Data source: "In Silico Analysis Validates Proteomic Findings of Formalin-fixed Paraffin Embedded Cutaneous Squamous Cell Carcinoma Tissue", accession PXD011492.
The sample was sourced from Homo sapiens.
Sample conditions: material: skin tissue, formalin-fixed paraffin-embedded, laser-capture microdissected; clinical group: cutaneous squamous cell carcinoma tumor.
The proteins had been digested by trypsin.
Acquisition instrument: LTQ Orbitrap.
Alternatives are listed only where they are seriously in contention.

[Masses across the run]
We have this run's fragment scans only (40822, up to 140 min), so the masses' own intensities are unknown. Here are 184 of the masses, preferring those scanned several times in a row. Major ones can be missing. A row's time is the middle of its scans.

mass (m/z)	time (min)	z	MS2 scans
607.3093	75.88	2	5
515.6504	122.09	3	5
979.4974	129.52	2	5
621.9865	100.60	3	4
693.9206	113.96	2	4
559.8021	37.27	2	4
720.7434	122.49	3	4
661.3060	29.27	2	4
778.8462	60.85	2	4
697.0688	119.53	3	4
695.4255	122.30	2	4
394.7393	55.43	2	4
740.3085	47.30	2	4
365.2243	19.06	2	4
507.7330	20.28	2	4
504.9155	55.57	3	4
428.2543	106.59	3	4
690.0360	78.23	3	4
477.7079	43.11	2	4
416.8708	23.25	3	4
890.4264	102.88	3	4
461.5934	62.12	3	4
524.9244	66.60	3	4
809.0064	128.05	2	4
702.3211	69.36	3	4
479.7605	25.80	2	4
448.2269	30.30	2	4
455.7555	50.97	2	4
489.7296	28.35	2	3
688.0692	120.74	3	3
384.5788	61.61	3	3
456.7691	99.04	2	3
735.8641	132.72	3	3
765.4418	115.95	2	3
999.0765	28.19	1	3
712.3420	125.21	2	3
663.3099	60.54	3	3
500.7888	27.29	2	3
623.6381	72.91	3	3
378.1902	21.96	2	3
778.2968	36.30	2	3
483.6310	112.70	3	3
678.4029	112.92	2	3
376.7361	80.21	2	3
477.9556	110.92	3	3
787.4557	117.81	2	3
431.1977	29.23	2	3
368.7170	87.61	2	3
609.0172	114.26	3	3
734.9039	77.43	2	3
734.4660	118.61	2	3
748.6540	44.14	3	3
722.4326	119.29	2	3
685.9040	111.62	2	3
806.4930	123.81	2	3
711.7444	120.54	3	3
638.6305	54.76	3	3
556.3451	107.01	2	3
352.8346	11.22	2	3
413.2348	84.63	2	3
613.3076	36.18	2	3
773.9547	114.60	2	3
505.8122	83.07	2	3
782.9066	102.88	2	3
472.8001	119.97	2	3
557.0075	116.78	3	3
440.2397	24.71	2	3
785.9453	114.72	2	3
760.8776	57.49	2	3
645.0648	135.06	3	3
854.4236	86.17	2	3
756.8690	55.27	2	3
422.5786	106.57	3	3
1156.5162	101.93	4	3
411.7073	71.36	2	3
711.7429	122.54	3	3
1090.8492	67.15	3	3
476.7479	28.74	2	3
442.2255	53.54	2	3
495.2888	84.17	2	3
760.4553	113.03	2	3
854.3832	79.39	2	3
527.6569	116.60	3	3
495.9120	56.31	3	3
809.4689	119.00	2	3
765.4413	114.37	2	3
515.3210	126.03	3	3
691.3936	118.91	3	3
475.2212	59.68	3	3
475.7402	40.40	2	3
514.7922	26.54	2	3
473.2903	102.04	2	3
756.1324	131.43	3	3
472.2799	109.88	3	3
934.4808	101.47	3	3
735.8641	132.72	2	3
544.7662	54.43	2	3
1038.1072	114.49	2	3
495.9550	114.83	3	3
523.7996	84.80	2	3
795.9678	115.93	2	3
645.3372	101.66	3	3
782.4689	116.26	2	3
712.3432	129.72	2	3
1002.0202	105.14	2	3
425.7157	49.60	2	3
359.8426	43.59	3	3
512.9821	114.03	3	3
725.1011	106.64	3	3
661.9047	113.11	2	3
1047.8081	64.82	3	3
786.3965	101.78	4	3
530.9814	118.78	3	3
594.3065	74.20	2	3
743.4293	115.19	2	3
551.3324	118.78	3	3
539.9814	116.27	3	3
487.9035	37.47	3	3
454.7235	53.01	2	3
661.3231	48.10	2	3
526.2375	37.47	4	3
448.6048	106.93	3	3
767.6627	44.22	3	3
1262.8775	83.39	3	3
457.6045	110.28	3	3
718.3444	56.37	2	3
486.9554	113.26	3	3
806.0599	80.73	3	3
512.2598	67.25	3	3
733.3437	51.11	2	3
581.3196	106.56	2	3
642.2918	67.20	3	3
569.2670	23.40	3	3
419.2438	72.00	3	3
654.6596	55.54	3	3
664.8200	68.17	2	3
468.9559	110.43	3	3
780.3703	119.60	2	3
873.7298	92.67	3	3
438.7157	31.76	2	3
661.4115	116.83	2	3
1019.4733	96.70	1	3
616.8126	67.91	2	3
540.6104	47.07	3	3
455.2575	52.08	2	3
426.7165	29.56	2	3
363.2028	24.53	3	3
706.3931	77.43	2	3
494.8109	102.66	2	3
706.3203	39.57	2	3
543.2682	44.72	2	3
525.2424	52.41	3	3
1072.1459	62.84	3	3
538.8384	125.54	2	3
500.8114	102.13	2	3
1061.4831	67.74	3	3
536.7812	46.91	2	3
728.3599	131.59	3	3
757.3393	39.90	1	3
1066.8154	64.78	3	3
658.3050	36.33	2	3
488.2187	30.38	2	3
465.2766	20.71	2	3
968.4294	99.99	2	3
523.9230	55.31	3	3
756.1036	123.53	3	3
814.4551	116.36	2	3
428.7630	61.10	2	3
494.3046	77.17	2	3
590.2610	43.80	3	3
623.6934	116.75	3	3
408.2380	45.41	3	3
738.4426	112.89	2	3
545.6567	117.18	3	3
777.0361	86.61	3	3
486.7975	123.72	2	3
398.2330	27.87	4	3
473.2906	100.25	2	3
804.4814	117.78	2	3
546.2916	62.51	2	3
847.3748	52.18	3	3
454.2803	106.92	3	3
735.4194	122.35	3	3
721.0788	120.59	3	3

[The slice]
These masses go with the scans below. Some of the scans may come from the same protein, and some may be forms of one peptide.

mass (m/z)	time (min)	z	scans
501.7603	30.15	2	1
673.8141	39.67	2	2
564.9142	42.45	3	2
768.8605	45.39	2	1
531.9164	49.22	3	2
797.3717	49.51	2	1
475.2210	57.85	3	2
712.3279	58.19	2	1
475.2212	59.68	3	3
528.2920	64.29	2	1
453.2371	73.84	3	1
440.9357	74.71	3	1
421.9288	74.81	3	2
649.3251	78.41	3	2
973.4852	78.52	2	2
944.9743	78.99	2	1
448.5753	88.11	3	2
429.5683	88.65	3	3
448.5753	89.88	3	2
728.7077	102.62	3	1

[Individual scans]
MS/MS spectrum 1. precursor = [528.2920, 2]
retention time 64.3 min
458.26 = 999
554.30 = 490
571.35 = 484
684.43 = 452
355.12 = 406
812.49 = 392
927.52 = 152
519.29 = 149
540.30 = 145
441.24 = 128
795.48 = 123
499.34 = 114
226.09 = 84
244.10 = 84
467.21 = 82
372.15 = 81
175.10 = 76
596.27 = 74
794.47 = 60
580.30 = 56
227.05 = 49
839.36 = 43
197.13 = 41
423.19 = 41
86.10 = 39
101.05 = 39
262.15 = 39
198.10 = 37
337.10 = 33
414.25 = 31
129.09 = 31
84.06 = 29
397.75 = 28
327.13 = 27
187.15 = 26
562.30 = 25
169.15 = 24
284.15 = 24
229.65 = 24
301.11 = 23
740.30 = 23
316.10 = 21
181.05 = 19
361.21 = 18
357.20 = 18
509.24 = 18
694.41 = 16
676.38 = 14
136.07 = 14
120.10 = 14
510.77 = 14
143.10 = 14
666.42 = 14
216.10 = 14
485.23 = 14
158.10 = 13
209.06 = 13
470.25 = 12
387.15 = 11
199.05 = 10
What it could be:
1. QDQLLPVSR (99%)
Assigned peaks: 458.26 y4; 571.35 y5; 684.43 y6; 355.12 b3-NH3; 812.49 y7; 927.52 y8; 519.29 prec-H2O^2; 441.24 y4-NH3; 795.48 y7-NH3; 467.21 b4-H2O; 372.15 b3; 794.47 y7-H2O; 580.30 b5-H2O; 262.15 y2; 397.75 y7-H2O^2; 666.42 y6-H2O; 216.10 a2; 485.23 b4

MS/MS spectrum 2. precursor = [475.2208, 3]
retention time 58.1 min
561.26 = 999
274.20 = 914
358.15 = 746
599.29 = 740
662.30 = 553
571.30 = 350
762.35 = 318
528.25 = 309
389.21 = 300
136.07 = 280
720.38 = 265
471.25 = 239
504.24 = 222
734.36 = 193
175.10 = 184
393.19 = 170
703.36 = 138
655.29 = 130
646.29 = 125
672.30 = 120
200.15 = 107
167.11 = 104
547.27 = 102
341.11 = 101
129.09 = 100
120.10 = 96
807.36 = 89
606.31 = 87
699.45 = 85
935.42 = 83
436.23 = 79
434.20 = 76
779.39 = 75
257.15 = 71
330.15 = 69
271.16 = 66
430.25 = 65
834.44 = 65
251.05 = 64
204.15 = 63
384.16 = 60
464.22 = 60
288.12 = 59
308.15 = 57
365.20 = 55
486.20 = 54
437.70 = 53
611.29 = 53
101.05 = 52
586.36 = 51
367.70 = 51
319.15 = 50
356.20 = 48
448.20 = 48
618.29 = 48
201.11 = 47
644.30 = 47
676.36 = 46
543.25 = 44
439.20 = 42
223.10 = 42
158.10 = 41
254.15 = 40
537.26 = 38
What it could be:
1. YH[Carbamidomethyl]LGAYTGDDVR (50%)
2. [Carbamidomethyl]-YHLGAYTGDDVR (20%)
Assigned peaks (first sequence): 561.26 y5; 358.15 b2; 599.29 b5; 662.30 y6; 571.30 a5; 762.35 b6; 528.25 b4; 504.24 y4; 734.36 a6; 807.36 y7-H2O; 935.42 y9-H2O; 436.23 int. H[Carbamidomethyl]LGA; 330.15 a2; 644.30 y6-H2O; 543.25 y5-H2O

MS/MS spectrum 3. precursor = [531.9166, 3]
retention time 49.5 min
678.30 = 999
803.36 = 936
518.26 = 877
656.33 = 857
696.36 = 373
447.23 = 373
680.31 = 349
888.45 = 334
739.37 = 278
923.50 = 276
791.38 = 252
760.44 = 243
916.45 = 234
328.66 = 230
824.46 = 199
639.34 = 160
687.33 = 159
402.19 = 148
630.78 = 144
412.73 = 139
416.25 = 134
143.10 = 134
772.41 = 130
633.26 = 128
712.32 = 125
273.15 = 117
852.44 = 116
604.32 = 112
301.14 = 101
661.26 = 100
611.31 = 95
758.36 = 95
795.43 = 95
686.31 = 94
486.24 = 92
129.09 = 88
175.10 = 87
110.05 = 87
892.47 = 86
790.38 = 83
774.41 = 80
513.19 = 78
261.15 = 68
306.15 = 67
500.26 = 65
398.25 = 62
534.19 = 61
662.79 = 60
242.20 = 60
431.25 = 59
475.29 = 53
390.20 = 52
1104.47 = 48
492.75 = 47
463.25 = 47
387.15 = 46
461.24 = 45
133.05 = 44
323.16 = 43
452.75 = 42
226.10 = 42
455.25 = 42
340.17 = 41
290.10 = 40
What it could be:
1. [Carbamidomethyl]-IVRDDM[Oxidation]LC[Carbamidomethyl]AGNTR (85%)
Assigned peaks: 678.30 y6; 803.36 b6; 518.26 y5; 656.33 b5; 447.23 y4; 739.37 b6-CH4SO; 791.38 y7; 916.45 b7; 402.19 b6^2; 630.78 y11-CH4SO^2; 712.32 y12^2; 500.26 y5-H2O; 534.19 int. RDDM[Oxidation]; 662.79 y11^2; 390.20 y3; 1104.47 y10-CH4SO

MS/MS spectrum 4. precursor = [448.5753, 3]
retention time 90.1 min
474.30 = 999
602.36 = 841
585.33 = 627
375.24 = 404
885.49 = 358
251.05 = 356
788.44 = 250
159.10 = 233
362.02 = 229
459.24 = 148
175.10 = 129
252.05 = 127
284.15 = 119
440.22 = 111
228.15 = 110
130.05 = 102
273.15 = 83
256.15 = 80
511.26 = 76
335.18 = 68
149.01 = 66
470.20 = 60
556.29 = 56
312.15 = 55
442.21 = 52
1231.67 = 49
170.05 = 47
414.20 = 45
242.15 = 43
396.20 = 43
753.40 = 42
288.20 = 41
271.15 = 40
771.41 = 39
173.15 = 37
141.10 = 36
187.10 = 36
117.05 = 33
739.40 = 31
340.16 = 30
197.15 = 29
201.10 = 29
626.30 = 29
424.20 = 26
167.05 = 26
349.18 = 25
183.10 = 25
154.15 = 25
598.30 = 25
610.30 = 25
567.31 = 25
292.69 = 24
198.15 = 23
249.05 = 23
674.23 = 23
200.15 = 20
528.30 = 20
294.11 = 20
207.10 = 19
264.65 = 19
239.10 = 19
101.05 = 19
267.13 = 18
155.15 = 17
What it could be:
1. [Carbamidomethyl]-SKWPWQVSLR (70%)
2. SK[Carbamidomethyl]WPWQVSLR (5%)
Assigned peaks (first sequence): 474.30 y4; 602.36 y5; 585.33 y5-NH3; 375.24 y3; 885.49 y7; 788.44 y6; 459.24 b3; 273.15 b2; 556.29 b4; 442.21 b3-NH3; 288.20 y2; 771.41 y6-NH3

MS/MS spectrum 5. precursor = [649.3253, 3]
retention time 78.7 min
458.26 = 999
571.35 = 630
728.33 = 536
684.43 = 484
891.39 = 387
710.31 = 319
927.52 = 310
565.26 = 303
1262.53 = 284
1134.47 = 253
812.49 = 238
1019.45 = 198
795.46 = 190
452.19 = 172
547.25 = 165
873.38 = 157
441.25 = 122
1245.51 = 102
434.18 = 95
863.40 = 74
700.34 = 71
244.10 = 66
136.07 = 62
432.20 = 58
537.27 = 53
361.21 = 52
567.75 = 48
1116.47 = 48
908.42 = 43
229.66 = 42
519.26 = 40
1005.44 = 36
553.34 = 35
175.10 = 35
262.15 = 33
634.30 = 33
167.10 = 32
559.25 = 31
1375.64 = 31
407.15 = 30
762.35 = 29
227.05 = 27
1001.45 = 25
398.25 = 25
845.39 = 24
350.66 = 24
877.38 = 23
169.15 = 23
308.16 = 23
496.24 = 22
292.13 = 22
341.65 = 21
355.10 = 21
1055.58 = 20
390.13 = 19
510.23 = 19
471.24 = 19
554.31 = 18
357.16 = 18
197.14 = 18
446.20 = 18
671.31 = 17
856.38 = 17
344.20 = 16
What it could be:
1. EQH[Carbamidomethyl]LYYQDQLLPVSR (35%)
2. [Carbamidomethyl]-EQHLYYQDQLLPVSR (30%)
3. E[Carbamidomethyl]QHLYYQDQLLPVSR (5%)
Assigned peaks (first sequence): 458.26 y4; 571.35 y5; 728.33 b5; 684.43 y6; 891.39 b6; 710.31 b5-H2O; 927.52 y8; 565.26 b4; 1262.53 b9; 1134.47 b8; 812.49 y7; 1019.45 b7; 795.46 y7-NH3; 452.19 b3; 547.25 b4-H2O; 873.38 b6-H2O; 441.25 y4-NH3; 1245.51 b9-NH3; 434.18 b3-H2O; 863.40 a6; 567.75 b8^2; 1116.47 b8-H2O; 553.34 y5-H2O; 262.15 y2; 634.30 int. H[Carbamidomethyl]LYY; 1375.64 b10; 407.15 int. YQD; 1001.45 b7-H2O; 1055.58 y9; 510.23 b7^2; 446.20 b6^2

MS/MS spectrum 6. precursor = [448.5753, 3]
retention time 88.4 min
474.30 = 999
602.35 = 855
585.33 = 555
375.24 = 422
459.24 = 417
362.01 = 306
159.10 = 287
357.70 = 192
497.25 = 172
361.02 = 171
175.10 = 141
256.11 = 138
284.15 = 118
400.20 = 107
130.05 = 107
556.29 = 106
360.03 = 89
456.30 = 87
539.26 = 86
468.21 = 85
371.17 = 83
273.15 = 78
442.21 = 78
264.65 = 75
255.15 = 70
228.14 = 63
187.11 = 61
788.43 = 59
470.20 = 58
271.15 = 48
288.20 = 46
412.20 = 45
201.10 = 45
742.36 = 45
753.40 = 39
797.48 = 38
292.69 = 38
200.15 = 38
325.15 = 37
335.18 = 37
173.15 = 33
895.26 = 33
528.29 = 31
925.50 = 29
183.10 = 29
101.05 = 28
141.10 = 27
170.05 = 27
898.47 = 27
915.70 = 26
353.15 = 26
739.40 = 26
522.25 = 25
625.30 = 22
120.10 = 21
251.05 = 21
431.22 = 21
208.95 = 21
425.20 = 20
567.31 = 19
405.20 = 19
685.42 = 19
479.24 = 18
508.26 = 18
What it could be:
1. [Carbamidomethyl]-SKWPWQVSLR (65%)
2. SK[Carbamidomethyl]WPWQVSLR (5%)
Assigned peaks (first sequence): 474.30 y4; 602.35 y5; 585.33 y5-NH3; 375.24 y3; 459.24 b3; 556.29 b4; 456.30 y4-H2O; 539.26 b4-NH3; 442.21 b3-NH3; 187.11 int. VS; 788.43 y6; 288.20 y2; 742.36 b5

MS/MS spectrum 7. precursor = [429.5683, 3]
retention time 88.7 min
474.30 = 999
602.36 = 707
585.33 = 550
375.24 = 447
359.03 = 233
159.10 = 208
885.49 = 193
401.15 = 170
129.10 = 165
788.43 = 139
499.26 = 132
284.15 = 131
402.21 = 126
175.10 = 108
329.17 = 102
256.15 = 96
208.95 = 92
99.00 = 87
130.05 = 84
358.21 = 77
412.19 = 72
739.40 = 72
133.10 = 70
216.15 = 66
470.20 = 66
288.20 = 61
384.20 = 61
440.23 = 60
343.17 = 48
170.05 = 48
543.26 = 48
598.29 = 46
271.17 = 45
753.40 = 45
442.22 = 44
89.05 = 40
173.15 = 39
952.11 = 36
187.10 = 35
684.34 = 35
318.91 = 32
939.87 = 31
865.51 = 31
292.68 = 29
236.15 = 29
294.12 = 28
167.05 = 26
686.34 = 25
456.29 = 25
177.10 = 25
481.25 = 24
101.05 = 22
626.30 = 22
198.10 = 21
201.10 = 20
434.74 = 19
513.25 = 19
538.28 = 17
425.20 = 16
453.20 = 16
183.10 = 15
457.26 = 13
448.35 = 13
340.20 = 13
What it could be:
1. SKWPWQVSLR (99%)
Assigned peaks: 474.30 y4; 602.36 y5; 585.33 y5-NH3; 375.24 y3; 885.49 y7; 788.43 y6; 499.26 b4; 402.21 b3; 358.21 y3-NH3; 412.19 int. PWQ; 288.20 y2; 384.20 b3-H2O; 343.17 b5^2; 598.29 int. PWQVS; 271.17 y2-NH3; 292.68 y5-H2O^2; 456.29 y4-H2O; 481.25 b4-H2O; 434.74 y7-NH3^2

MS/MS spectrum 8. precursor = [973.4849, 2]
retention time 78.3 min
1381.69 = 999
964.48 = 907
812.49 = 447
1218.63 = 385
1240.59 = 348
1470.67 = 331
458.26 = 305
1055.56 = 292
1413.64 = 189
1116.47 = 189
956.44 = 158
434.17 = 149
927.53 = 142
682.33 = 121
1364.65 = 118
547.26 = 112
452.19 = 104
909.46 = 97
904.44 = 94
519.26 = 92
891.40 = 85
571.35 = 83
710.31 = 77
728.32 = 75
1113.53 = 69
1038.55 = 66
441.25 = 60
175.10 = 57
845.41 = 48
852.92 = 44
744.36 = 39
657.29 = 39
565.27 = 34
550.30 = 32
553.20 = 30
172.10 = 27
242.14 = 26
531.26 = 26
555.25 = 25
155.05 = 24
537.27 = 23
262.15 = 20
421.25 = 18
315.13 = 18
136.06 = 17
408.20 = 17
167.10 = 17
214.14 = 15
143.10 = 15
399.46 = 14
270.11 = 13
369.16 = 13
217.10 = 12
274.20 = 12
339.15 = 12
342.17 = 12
What it could be:
1. [Carbamidomethyl]-EQHLYYQDQLLPVSR (30%)
2. EQH[Carbamidomethyl]LYYQDQLLPVSR (25%)
3. E[Carbamidomethyl]QHLYYQDQLLPVSR (10%)
Assigned peaks (first sequence): 1381.69 y11; 964.48 prec-H2O^2; 812.49 y7; 1218.63 y10; 1116.47 b8-H2O; 434.17 b3-H2O; 927.53 y8; 547.26 b4-H2O; 452.19 b3; 891.40 b6; 571.35 y5; 710.31 b5-H2O; 1038.55 y9-NH3; 441.25 y4-NH3; 565.27 b4; 262.15 y2; 315.13 b2

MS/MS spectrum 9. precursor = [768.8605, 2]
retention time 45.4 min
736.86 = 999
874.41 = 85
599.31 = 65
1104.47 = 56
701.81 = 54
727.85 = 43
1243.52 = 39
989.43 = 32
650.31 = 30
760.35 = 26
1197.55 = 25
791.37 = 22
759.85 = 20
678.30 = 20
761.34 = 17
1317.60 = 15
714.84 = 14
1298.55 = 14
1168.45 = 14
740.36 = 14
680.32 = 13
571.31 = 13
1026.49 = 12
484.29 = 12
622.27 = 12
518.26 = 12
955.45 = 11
Relative to scan 3, this peptide measures about 57.02 Da lighter. Shared peaks include that scan's y6 and y7. Shifted by that mass: that scan's b5 to 599.31.
What it could be:
1. IVRDDM[Oxidation]LC[Carbamidomethyl]AGNTR (90%)
Assigned peaks: 599.31 b5; 1104.47 y10-CH4SO; 760.35 prec-NH3^2; 791.37 y7; 759.85 prec-H2O^2; 678.30 y6; 484.29 b4; 622.27 b11-H2O^2

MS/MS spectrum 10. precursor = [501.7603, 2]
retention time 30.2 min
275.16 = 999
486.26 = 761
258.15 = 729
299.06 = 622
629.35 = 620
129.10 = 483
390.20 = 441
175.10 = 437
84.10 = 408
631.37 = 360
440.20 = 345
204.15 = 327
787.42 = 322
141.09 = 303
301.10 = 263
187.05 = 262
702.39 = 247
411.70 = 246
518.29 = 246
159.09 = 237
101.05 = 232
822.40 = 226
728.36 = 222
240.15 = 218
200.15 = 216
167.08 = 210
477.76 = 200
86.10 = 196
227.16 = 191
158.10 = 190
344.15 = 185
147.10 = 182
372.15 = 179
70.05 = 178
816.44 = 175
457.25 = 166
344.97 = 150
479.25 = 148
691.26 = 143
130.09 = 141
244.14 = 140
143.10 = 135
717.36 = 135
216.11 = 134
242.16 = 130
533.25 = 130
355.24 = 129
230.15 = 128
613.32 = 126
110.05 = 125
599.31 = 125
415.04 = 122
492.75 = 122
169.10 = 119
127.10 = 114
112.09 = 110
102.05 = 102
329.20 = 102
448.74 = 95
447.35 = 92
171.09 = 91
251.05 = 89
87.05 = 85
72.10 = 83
What it could be: unassigned

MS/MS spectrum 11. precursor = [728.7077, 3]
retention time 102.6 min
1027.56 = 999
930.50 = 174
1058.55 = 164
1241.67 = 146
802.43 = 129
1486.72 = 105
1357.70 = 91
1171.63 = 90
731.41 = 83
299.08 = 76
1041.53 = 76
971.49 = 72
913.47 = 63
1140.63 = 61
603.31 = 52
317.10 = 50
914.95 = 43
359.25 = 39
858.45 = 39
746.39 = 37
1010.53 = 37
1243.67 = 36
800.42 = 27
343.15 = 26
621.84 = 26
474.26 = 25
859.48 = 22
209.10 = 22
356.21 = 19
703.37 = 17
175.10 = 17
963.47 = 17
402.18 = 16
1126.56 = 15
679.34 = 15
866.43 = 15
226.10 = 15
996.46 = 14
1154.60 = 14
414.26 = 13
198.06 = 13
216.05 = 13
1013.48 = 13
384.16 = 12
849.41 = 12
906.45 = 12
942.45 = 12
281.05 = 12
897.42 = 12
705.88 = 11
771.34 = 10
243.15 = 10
What it could be:
1. NKLNDLEDALQQAKEDLAR (99%)
Assigned peaks: 930.50 y8; 1058.55 y9; 802.43 y7; 1486.72 y13; 1357.70 y12; 1171.63 y10; 731.41 y6; 1041.53 y9-NH3; 971.49 y17^2; 913.47 y8-NH3; 603.31 y5; 914.95 y16^2; 359.25 y3; 800.42 y14^2; 621.84 y11^2; 474.26 y4; 1126.56 b10; 679.34 y12^2; 996.46 b9-NH3; 1154.60 y10-NH3; 1013.48 b9; 849.41 y15-NH3^2; 906.45 y16-NH3^2; 942.45 b8; 243.15 b2

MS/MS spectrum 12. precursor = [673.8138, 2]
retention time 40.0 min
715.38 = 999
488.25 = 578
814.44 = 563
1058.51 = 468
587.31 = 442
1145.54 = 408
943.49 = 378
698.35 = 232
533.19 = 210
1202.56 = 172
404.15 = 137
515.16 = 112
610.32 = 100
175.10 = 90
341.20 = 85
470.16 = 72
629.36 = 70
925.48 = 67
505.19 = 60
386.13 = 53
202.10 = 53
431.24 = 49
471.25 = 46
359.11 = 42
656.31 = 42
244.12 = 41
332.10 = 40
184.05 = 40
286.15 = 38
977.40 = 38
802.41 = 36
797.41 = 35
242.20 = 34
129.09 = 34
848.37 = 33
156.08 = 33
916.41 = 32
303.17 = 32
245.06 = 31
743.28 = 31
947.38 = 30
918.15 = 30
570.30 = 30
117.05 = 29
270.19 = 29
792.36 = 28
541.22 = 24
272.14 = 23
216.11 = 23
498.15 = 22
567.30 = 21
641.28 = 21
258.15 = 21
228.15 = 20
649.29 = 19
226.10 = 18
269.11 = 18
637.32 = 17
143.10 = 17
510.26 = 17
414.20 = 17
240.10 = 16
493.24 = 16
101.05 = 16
What it could be: not identified

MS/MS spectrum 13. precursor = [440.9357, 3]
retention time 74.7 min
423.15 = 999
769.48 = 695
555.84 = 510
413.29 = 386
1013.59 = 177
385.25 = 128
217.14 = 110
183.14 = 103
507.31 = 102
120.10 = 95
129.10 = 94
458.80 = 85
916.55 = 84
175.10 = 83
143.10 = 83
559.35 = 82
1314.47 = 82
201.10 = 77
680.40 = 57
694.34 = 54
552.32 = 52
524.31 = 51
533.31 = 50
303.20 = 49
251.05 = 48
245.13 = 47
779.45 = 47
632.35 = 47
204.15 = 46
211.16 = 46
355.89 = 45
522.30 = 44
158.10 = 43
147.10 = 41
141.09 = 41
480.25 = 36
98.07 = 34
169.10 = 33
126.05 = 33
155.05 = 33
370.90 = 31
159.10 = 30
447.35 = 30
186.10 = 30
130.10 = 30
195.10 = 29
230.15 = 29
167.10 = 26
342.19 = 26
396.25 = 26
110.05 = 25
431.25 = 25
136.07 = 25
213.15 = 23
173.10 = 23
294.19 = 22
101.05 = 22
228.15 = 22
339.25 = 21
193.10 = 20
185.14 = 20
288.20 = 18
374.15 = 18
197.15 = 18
What it could be:
1. LPPPFPLKQVK[Carbamidomethyl] (45%)
Assigned peaks: 769.48 y6; 555.84 y9^2; 1013.59 y8; 385.25 y6^2; 507.31 y8^2; 916.55 y7; 559.35 y4; 680.40 int. PPFPLK; 552.32 b5; 303.20 y2; 431.25 y3

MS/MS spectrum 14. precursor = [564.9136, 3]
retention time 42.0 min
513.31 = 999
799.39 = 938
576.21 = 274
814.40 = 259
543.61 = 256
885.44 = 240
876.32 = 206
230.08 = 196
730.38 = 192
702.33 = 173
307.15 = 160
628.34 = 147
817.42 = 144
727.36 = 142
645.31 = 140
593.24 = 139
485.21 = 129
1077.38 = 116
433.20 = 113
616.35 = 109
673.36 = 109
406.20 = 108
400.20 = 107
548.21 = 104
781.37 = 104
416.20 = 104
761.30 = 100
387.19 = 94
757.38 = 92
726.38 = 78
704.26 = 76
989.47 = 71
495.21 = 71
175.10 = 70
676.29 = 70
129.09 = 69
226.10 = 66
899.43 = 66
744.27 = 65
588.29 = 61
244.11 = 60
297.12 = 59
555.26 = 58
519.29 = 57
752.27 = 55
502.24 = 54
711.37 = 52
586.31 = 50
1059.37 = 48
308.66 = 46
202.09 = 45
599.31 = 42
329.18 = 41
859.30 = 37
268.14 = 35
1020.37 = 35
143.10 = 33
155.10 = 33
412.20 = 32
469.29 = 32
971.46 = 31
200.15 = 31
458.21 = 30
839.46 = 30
What it could be:
1. [Carbamidomethyl]-RDSC[Carbamidomethyl]QGDSGGPLVC[Carbamidomethyl]K (65%)
2. RD[Carbamidomethyl]SC[Carbamidomethyl]QGDSGGPLVC[Carbamidomethyl]K (5%)
Assigned peaks (first sequence): 576.21 b4; 876.32 b7; 730.38 y7; 307.15 y2; 817.42 y8; 1077.38 b10; 616.35 y5; 673.36 y6; 406.20 y3; 400.20 y8-H2O^2; 761.30 b6; 704.26 b5; 989.47 y10; 744.27 b6-NH3; 519.29 y4; 1059.37 b10-H2O; 599.31 y5-NH3; 859.30 b7-NH3; 1020.37 b9; 971.46 y10-H2O; 458.21 y9-NH3^2

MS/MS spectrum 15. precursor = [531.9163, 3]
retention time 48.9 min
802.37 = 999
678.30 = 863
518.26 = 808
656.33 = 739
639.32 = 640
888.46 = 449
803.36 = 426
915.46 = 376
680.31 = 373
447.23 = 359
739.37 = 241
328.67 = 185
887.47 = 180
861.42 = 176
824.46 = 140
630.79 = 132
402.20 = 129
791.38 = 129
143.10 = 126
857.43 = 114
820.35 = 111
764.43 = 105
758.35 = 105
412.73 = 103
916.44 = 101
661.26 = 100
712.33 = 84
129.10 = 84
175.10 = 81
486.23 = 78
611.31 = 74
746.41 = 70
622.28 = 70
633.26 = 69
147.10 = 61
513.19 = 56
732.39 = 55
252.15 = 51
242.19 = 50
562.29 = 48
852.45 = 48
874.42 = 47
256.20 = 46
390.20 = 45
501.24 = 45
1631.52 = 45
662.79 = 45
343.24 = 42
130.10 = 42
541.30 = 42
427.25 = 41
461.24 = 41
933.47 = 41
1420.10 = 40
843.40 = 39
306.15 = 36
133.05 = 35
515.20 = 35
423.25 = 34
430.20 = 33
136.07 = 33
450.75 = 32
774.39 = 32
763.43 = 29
The same precursor as scan 3. Shared peaks include scan 3's b7, y3, y4, y5, y6, y7, y11^2 and y12^2.
What it could be:
1. [Carbamidomethyl]-IVRDDM[Oxidation]LC[Carbamidomethyl]AGNTR (85%)
Assigned peaks: 678.30 y6; 518.26 y5; 656.33 b5; 639.32 b5-NH3; 888.46 a7; 803.36 b6; 447.23 y4; 739.37 b6-CH4SO; 328.67 b5^2; 630.79 y11-CH4SO^2; 791.38 y7; 916.44 b7; 661.26 y6-NH3; 712.33 y12^2; 242.19 a2; 852.45 b7-CH4SO; 390.20 y3; 501.24 y5-NH3; 662.79 y11^2; 541.30 b4; 430.20 y4-NH3

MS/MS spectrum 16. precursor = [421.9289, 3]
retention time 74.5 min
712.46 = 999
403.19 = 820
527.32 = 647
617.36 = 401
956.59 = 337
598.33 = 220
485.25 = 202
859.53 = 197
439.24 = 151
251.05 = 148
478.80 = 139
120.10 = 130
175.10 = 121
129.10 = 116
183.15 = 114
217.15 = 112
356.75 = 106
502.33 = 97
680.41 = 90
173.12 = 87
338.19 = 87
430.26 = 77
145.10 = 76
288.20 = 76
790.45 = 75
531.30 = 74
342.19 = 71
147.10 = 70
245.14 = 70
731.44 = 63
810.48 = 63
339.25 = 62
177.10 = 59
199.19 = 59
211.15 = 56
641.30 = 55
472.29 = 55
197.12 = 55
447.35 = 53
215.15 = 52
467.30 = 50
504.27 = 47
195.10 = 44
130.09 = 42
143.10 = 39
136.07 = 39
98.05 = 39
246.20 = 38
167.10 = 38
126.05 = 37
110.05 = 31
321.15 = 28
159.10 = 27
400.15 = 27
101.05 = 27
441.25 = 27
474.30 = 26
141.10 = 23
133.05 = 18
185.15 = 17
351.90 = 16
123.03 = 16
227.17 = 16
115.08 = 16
What it could be:
1. LPPPFPLKQVK (99%)
Assigned peaks: 712.46 y6; 527.32 y9^2; 956.59 y8; 859.53 y7; 478.80 y8^2; 183.15 a2; 502.33 y4; 680.41 int. PPFPLK; 430.26 y7^2

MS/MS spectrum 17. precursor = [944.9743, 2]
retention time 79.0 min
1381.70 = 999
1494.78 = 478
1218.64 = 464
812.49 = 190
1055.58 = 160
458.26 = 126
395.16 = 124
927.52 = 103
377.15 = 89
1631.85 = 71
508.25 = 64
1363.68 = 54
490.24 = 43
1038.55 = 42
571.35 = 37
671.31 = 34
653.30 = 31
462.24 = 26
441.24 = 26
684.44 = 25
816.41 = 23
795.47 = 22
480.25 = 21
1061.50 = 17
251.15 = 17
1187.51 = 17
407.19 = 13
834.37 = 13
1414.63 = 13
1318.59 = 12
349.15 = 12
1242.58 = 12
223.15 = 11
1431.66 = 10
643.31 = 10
Against scan 1, the neutral mass is about 833.36 Da heavier. Recurring here: scan 1's y4, y5, y6, y7 and y8. Moved by the same mass: that scan's b4 to 1318.59 (b10 here).
What it could be:
1. EQHLYYQDQLLPVSR (99%)
Assigned peaks: 1381.70 y11; 1494.78 y12; 1218.64 y10; 812.49 y7; 1055.58 y9; 458.26 y4; 927.52 y8; 377.15 b3-H2O; 1631.85 y13; 508.25 b4; 1363.68 y11-H2O; 490.24 b4-H2O; 1038.55 y9-NH3; 571.35 y5; 671.31 b5; 653.30 b5-H2O; 441.24 y4-NH3; 684.44 y6; 816.41 y13^2; 795.47 y7-NH3; 480.25 a4; 251.15 int. HL; 1187.51 b9-H2O; 834.37 b6; 1414.63 b11-NH3; 1318.59 b10; 1431.66 b11; 643.31 a5

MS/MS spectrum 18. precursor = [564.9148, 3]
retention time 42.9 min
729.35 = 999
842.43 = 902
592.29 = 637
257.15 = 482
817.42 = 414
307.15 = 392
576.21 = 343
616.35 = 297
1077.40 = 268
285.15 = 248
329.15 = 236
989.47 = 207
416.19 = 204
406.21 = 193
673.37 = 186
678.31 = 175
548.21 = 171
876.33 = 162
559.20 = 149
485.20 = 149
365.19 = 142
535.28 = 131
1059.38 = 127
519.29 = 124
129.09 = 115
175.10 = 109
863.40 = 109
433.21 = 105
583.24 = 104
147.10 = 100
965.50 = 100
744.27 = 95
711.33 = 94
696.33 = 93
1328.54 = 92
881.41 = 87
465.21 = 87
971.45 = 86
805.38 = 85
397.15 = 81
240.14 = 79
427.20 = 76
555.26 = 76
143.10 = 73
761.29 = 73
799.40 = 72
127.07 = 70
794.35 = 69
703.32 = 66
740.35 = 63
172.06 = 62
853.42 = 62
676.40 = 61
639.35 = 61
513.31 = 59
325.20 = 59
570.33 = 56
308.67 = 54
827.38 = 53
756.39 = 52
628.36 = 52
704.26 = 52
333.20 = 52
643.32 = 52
What it could be:
1. [Carbamidomethyl]-RDSC[Carbamidomethyl]QGDSGGPLVC[Carbamidomethyl]K (70%)
Assigned peaks: 817.42 y8; 307.15 y2; 576.21 b4; 616.35 y5; 1077.40 b10; 989.47 y10; 416.19 b3; 406.21 y3; 673.37 y6; 876.33 b7; 559.20 b4-NH3; 1059.38 b10-H2O; 519.29 y4; 744.27 b6-NH3; 971.45 y10-H2O; 761.29 b6; 799.40 y8-H2O; 308.67 y5^2

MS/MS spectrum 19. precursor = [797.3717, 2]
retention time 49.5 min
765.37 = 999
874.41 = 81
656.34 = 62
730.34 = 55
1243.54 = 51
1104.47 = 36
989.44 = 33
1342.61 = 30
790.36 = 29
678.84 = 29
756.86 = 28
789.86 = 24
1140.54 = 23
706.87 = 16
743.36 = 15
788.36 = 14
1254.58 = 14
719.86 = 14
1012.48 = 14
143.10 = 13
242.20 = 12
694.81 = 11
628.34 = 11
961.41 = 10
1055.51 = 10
What it could be:
1. [Carbamidomethyl]-IVRDDM[Oxidation]LC[Carbamidomethyl]AGNTR (30%)
Assigned peaks: 656.34 b5; 1104.47 y10-CH4SO; 989.44 y9-CH4SO; 1140.54 b10-CH4SO; 788.36 prec-H2O^2; 628.34 a5

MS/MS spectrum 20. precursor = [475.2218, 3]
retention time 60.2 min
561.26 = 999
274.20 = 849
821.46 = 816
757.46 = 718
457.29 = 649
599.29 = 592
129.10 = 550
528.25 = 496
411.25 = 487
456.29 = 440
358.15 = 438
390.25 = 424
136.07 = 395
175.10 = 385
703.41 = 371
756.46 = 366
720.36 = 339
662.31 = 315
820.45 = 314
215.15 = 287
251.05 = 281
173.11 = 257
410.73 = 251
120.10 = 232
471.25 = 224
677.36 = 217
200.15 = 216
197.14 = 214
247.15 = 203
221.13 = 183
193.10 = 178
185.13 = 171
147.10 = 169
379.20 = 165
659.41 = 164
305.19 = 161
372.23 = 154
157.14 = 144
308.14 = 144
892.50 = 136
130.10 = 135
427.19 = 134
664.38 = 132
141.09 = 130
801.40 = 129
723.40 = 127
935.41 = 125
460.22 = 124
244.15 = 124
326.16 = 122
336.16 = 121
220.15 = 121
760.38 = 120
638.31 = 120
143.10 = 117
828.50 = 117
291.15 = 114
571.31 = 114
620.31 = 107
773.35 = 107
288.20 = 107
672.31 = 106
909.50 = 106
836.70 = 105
What it could be:
1. YH[Carbamidomethyl]LGAYTGDDVR (25%)
2. [Carbamidomethyl]-YHLGAYTGDDVR (15%)
Assigned peaks (first sequence): 561.26 y5; 599.29 b5; 528.25 b4; 358.15 b2; 136.07 immonium Y; 662.31 y6; 935.41 y9-H2O

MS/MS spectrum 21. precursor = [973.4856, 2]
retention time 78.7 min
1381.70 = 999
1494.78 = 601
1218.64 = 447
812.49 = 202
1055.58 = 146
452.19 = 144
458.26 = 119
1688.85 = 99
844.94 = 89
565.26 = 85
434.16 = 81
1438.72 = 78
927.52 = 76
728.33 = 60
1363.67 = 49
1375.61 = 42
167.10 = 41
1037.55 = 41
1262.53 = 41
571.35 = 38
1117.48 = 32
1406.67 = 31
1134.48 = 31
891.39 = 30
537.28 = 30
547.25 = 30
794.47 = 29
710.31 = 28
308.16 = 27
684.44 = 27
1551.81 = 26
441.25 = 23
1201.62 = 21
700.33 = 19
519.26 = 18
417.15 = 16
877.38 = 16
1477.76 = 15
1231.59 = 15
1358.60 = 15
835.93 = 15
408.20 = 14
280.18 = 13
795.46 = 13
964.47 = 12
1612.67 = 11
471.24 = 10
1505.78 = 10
Relative to scan 17, the neutral mass is about 57.02 Da heavier. The peaks in common include that scan's y5, y6, y7, y8, y9, y10, y11 and y12. Shifted by that mass: that scan's b4 to 565.26, b5 to 728.33, b6 to 891.39, b10 to 1375.61, y13 to 1688.85.
What it could be:
1. EQH[Carbamidomethyl]LYYQDQLLPVSR (75%)
Assigned peaks: 1381.70 y11; 1494.78 y12; 1218.64 y10; 812.49 y7; 1055.58 y9; 458.26 y4; 1688.85 y13; 844.94 y13^2; 565.26 b4; 927.52 y8; 728.33 b5; 1363.67 y11-H2O; 1375.61 b10; 1037.55 y9-H2O; 1262.53 b9; 571.35 y5; 1134.48 b8; 891.39 b6; 547.25 b4-H2O; 794.47 y7-H2O; 684.44 y6; 1201.62 y10-NH3; 700.33 a5; 1477.76 y12-NH3; 1358.60 b10-NH3; 835.93 y13-H2O^2; 795.46 y7-NH3; 964.47 prec-H2O^2

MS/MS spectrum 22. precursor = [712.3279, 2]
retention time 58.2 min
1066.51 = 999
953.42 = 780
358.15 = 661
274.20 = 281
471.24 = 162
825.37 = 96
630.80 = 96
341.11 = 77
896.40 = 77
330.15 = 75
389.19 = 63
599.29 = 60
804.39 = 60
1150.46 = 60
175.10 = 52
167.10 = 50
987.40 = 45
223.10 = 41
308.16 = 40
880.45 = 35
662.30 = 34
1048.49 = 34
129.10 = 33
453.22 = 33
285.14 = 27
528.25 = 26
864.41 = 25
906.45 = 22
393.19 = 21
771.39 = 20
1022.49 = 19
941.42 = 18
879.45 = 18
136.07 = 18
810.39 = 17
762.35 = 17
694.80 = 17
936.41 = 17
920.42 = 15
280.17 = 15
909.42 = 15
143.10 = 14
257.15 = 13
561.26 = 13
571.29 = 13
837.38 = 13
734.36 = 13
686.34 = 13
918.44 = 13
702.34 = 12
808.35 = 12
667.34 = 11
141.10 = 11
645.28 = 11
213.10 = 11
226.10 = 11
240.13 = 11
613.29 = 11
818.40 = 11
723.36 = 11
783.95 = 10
What it could be:
1. YH[Carbamidomethyl]LGAYTGDDVR (70%)
Assigned peaks: 1066.51 y10; 953.42 y9; 358.15 b2; 471.24 b3; 825.37 y7; 630.80 y11^2; 896.40 y8; 330.15 a2; 599.29 b5; 1150.46 b10; 662.30 y6; 1048.49 y10-H2O; 453.22 b3-H2O; 528.25 b4; 762.35 b6; 920.42 b8; 561.26 y5; 571.29 a5; 734.36 a6; 645.28 y6-NH3

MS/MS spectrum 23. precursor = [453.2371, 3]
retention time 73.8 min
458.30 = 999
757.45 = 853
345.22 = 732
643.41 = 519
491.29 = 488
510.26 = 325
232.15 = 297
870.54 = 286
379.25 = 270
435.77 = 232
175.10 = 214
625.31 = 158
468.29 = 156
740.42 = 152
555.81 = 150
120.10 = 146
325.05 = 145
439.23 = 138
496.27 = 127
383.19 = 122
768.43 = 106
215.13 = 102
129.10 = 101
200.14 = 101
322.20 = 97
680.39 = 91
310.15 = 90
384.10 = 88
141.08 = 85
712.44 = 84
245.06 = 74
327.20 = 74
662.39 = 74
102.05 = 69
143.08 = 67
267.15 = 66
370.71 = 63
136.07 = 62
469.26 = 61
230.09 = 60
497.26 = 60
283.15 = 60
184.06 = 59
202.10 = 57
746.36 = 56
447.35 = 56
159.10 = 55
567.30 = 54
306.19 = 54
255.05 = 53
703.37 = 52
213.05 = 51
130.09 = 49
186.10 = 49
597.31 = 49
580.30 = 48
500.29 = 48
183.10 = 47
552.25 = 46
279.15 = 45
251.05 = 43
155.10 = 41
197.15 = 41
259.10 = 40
What it could be:
1. NDEELNK[Carbamidomethyl]LLGR (90%)
Assigned peaks: 458.30 y4; 757.45 y6; 345.22 y3; 643.41 y5; 491.29 y8-H2O^2; 870.54 y7; 435.77 y7^2; 555.81 y9-H2O^2; 213.05 b2-NH3; 500.29 y8^2

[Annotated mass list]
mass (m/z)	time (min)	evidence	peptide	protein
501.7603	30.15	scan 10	unknown	-
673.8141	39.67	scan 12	unknown	-
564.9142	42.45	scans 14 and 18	[Carbamidomethyl]-RDSC[Carbamidomethyl]QGDSGGPLVC[Carbamidomethyl]K (uncertain)	TPSB2 (or a close relative), if the peptide is right
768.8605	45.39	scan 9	IVRDDM[Oxidation]LC[Carbamidomethyl]AGNTR	TPSB2 (or a close relative)
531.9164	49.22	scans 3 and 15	[Carbamidomethyl]-IVRDDM[Oxidation]LC[Carbamidomethyl]AGNTR	TPSB2 (or a close relative)
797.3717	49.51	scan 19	[Carbamidomethyl]-IVRDDM[Oxidation]LC[Carbamidomethyl]AGNTR (only a guess)	TPSB2 (or a close relative), if the peptide is right
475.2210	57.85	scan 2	YH[Carbamidomethyl]LGAYTGDDVR (uncertain)	TPSB2 (or a close relative), if the peptide is right
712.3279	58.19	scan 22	YH[Carbamidomethyl]LGAYTGDDVR (uncertain)	TPSB2 (or a close relative), if the peptide is right
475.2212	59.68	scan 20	YH[Carbamidomethyl]LGAYTGDDVR (only a guess)	TPSB2 (or a close relative), if the peptide is right
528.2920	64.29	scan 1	QDQLLPVSR	TPSB2 (or a close relative)
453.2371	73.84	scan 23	NDEELNK[Carbamidomethyl]LLGR	H2AC6 (or a close relative)
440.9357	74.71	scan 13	LPPPFPLKQVK[Carbamidomethyl] (only a guess)	TPSB2 (or a close relative), if the peptide is right
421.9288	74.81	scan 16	LPPPFPLKQVK	TPSB2 (or a close relative)
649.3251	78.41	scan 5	EQH[Carbamidomethyl]LYYQDQLLPVSR (only a guess)	TPSB2 (or a close relative), if the peptide is right
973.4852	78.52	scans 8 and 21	EQH[Carbamidomethyl]LYYQDQLLPVSR (uncertain)	TPSB2 (or a close relative), if the peptide is right
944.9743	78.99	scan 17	EQHLYYQDQLLPVSR	TPSB2 (or a close relative)
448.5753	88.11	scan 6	[Carbamidomethyl]-SKWPWQVSLR (uncertain)	TPSB2 (or a close relative), if the peptide is right
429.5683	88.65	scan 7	SKWPWQVSLR	TPSB2 (or a close relative)
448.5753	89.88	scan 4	[Carbamidomethyl]-SKWPWQVSLR (uncertain)	TPSB2 (or a close relative), if the peptide is right
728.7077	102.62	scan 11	NKLNDLEDALQQAKEDLAR	KRT1 (or a close relative)

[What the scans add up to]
- Scans 1, 3, 7, 9, 15, 16 and 17: 5 peptides of Tryptase beta-2 (TPSB2, P20231). These scans cover residues 40-49, 92-106, 169-179 and 204-216 of its 275 residues. Each could also come from a close relative. Scans 2, 4, 5, 6, 8, 13, 14, 18, 19, 20, 21 and 22 may belong here too.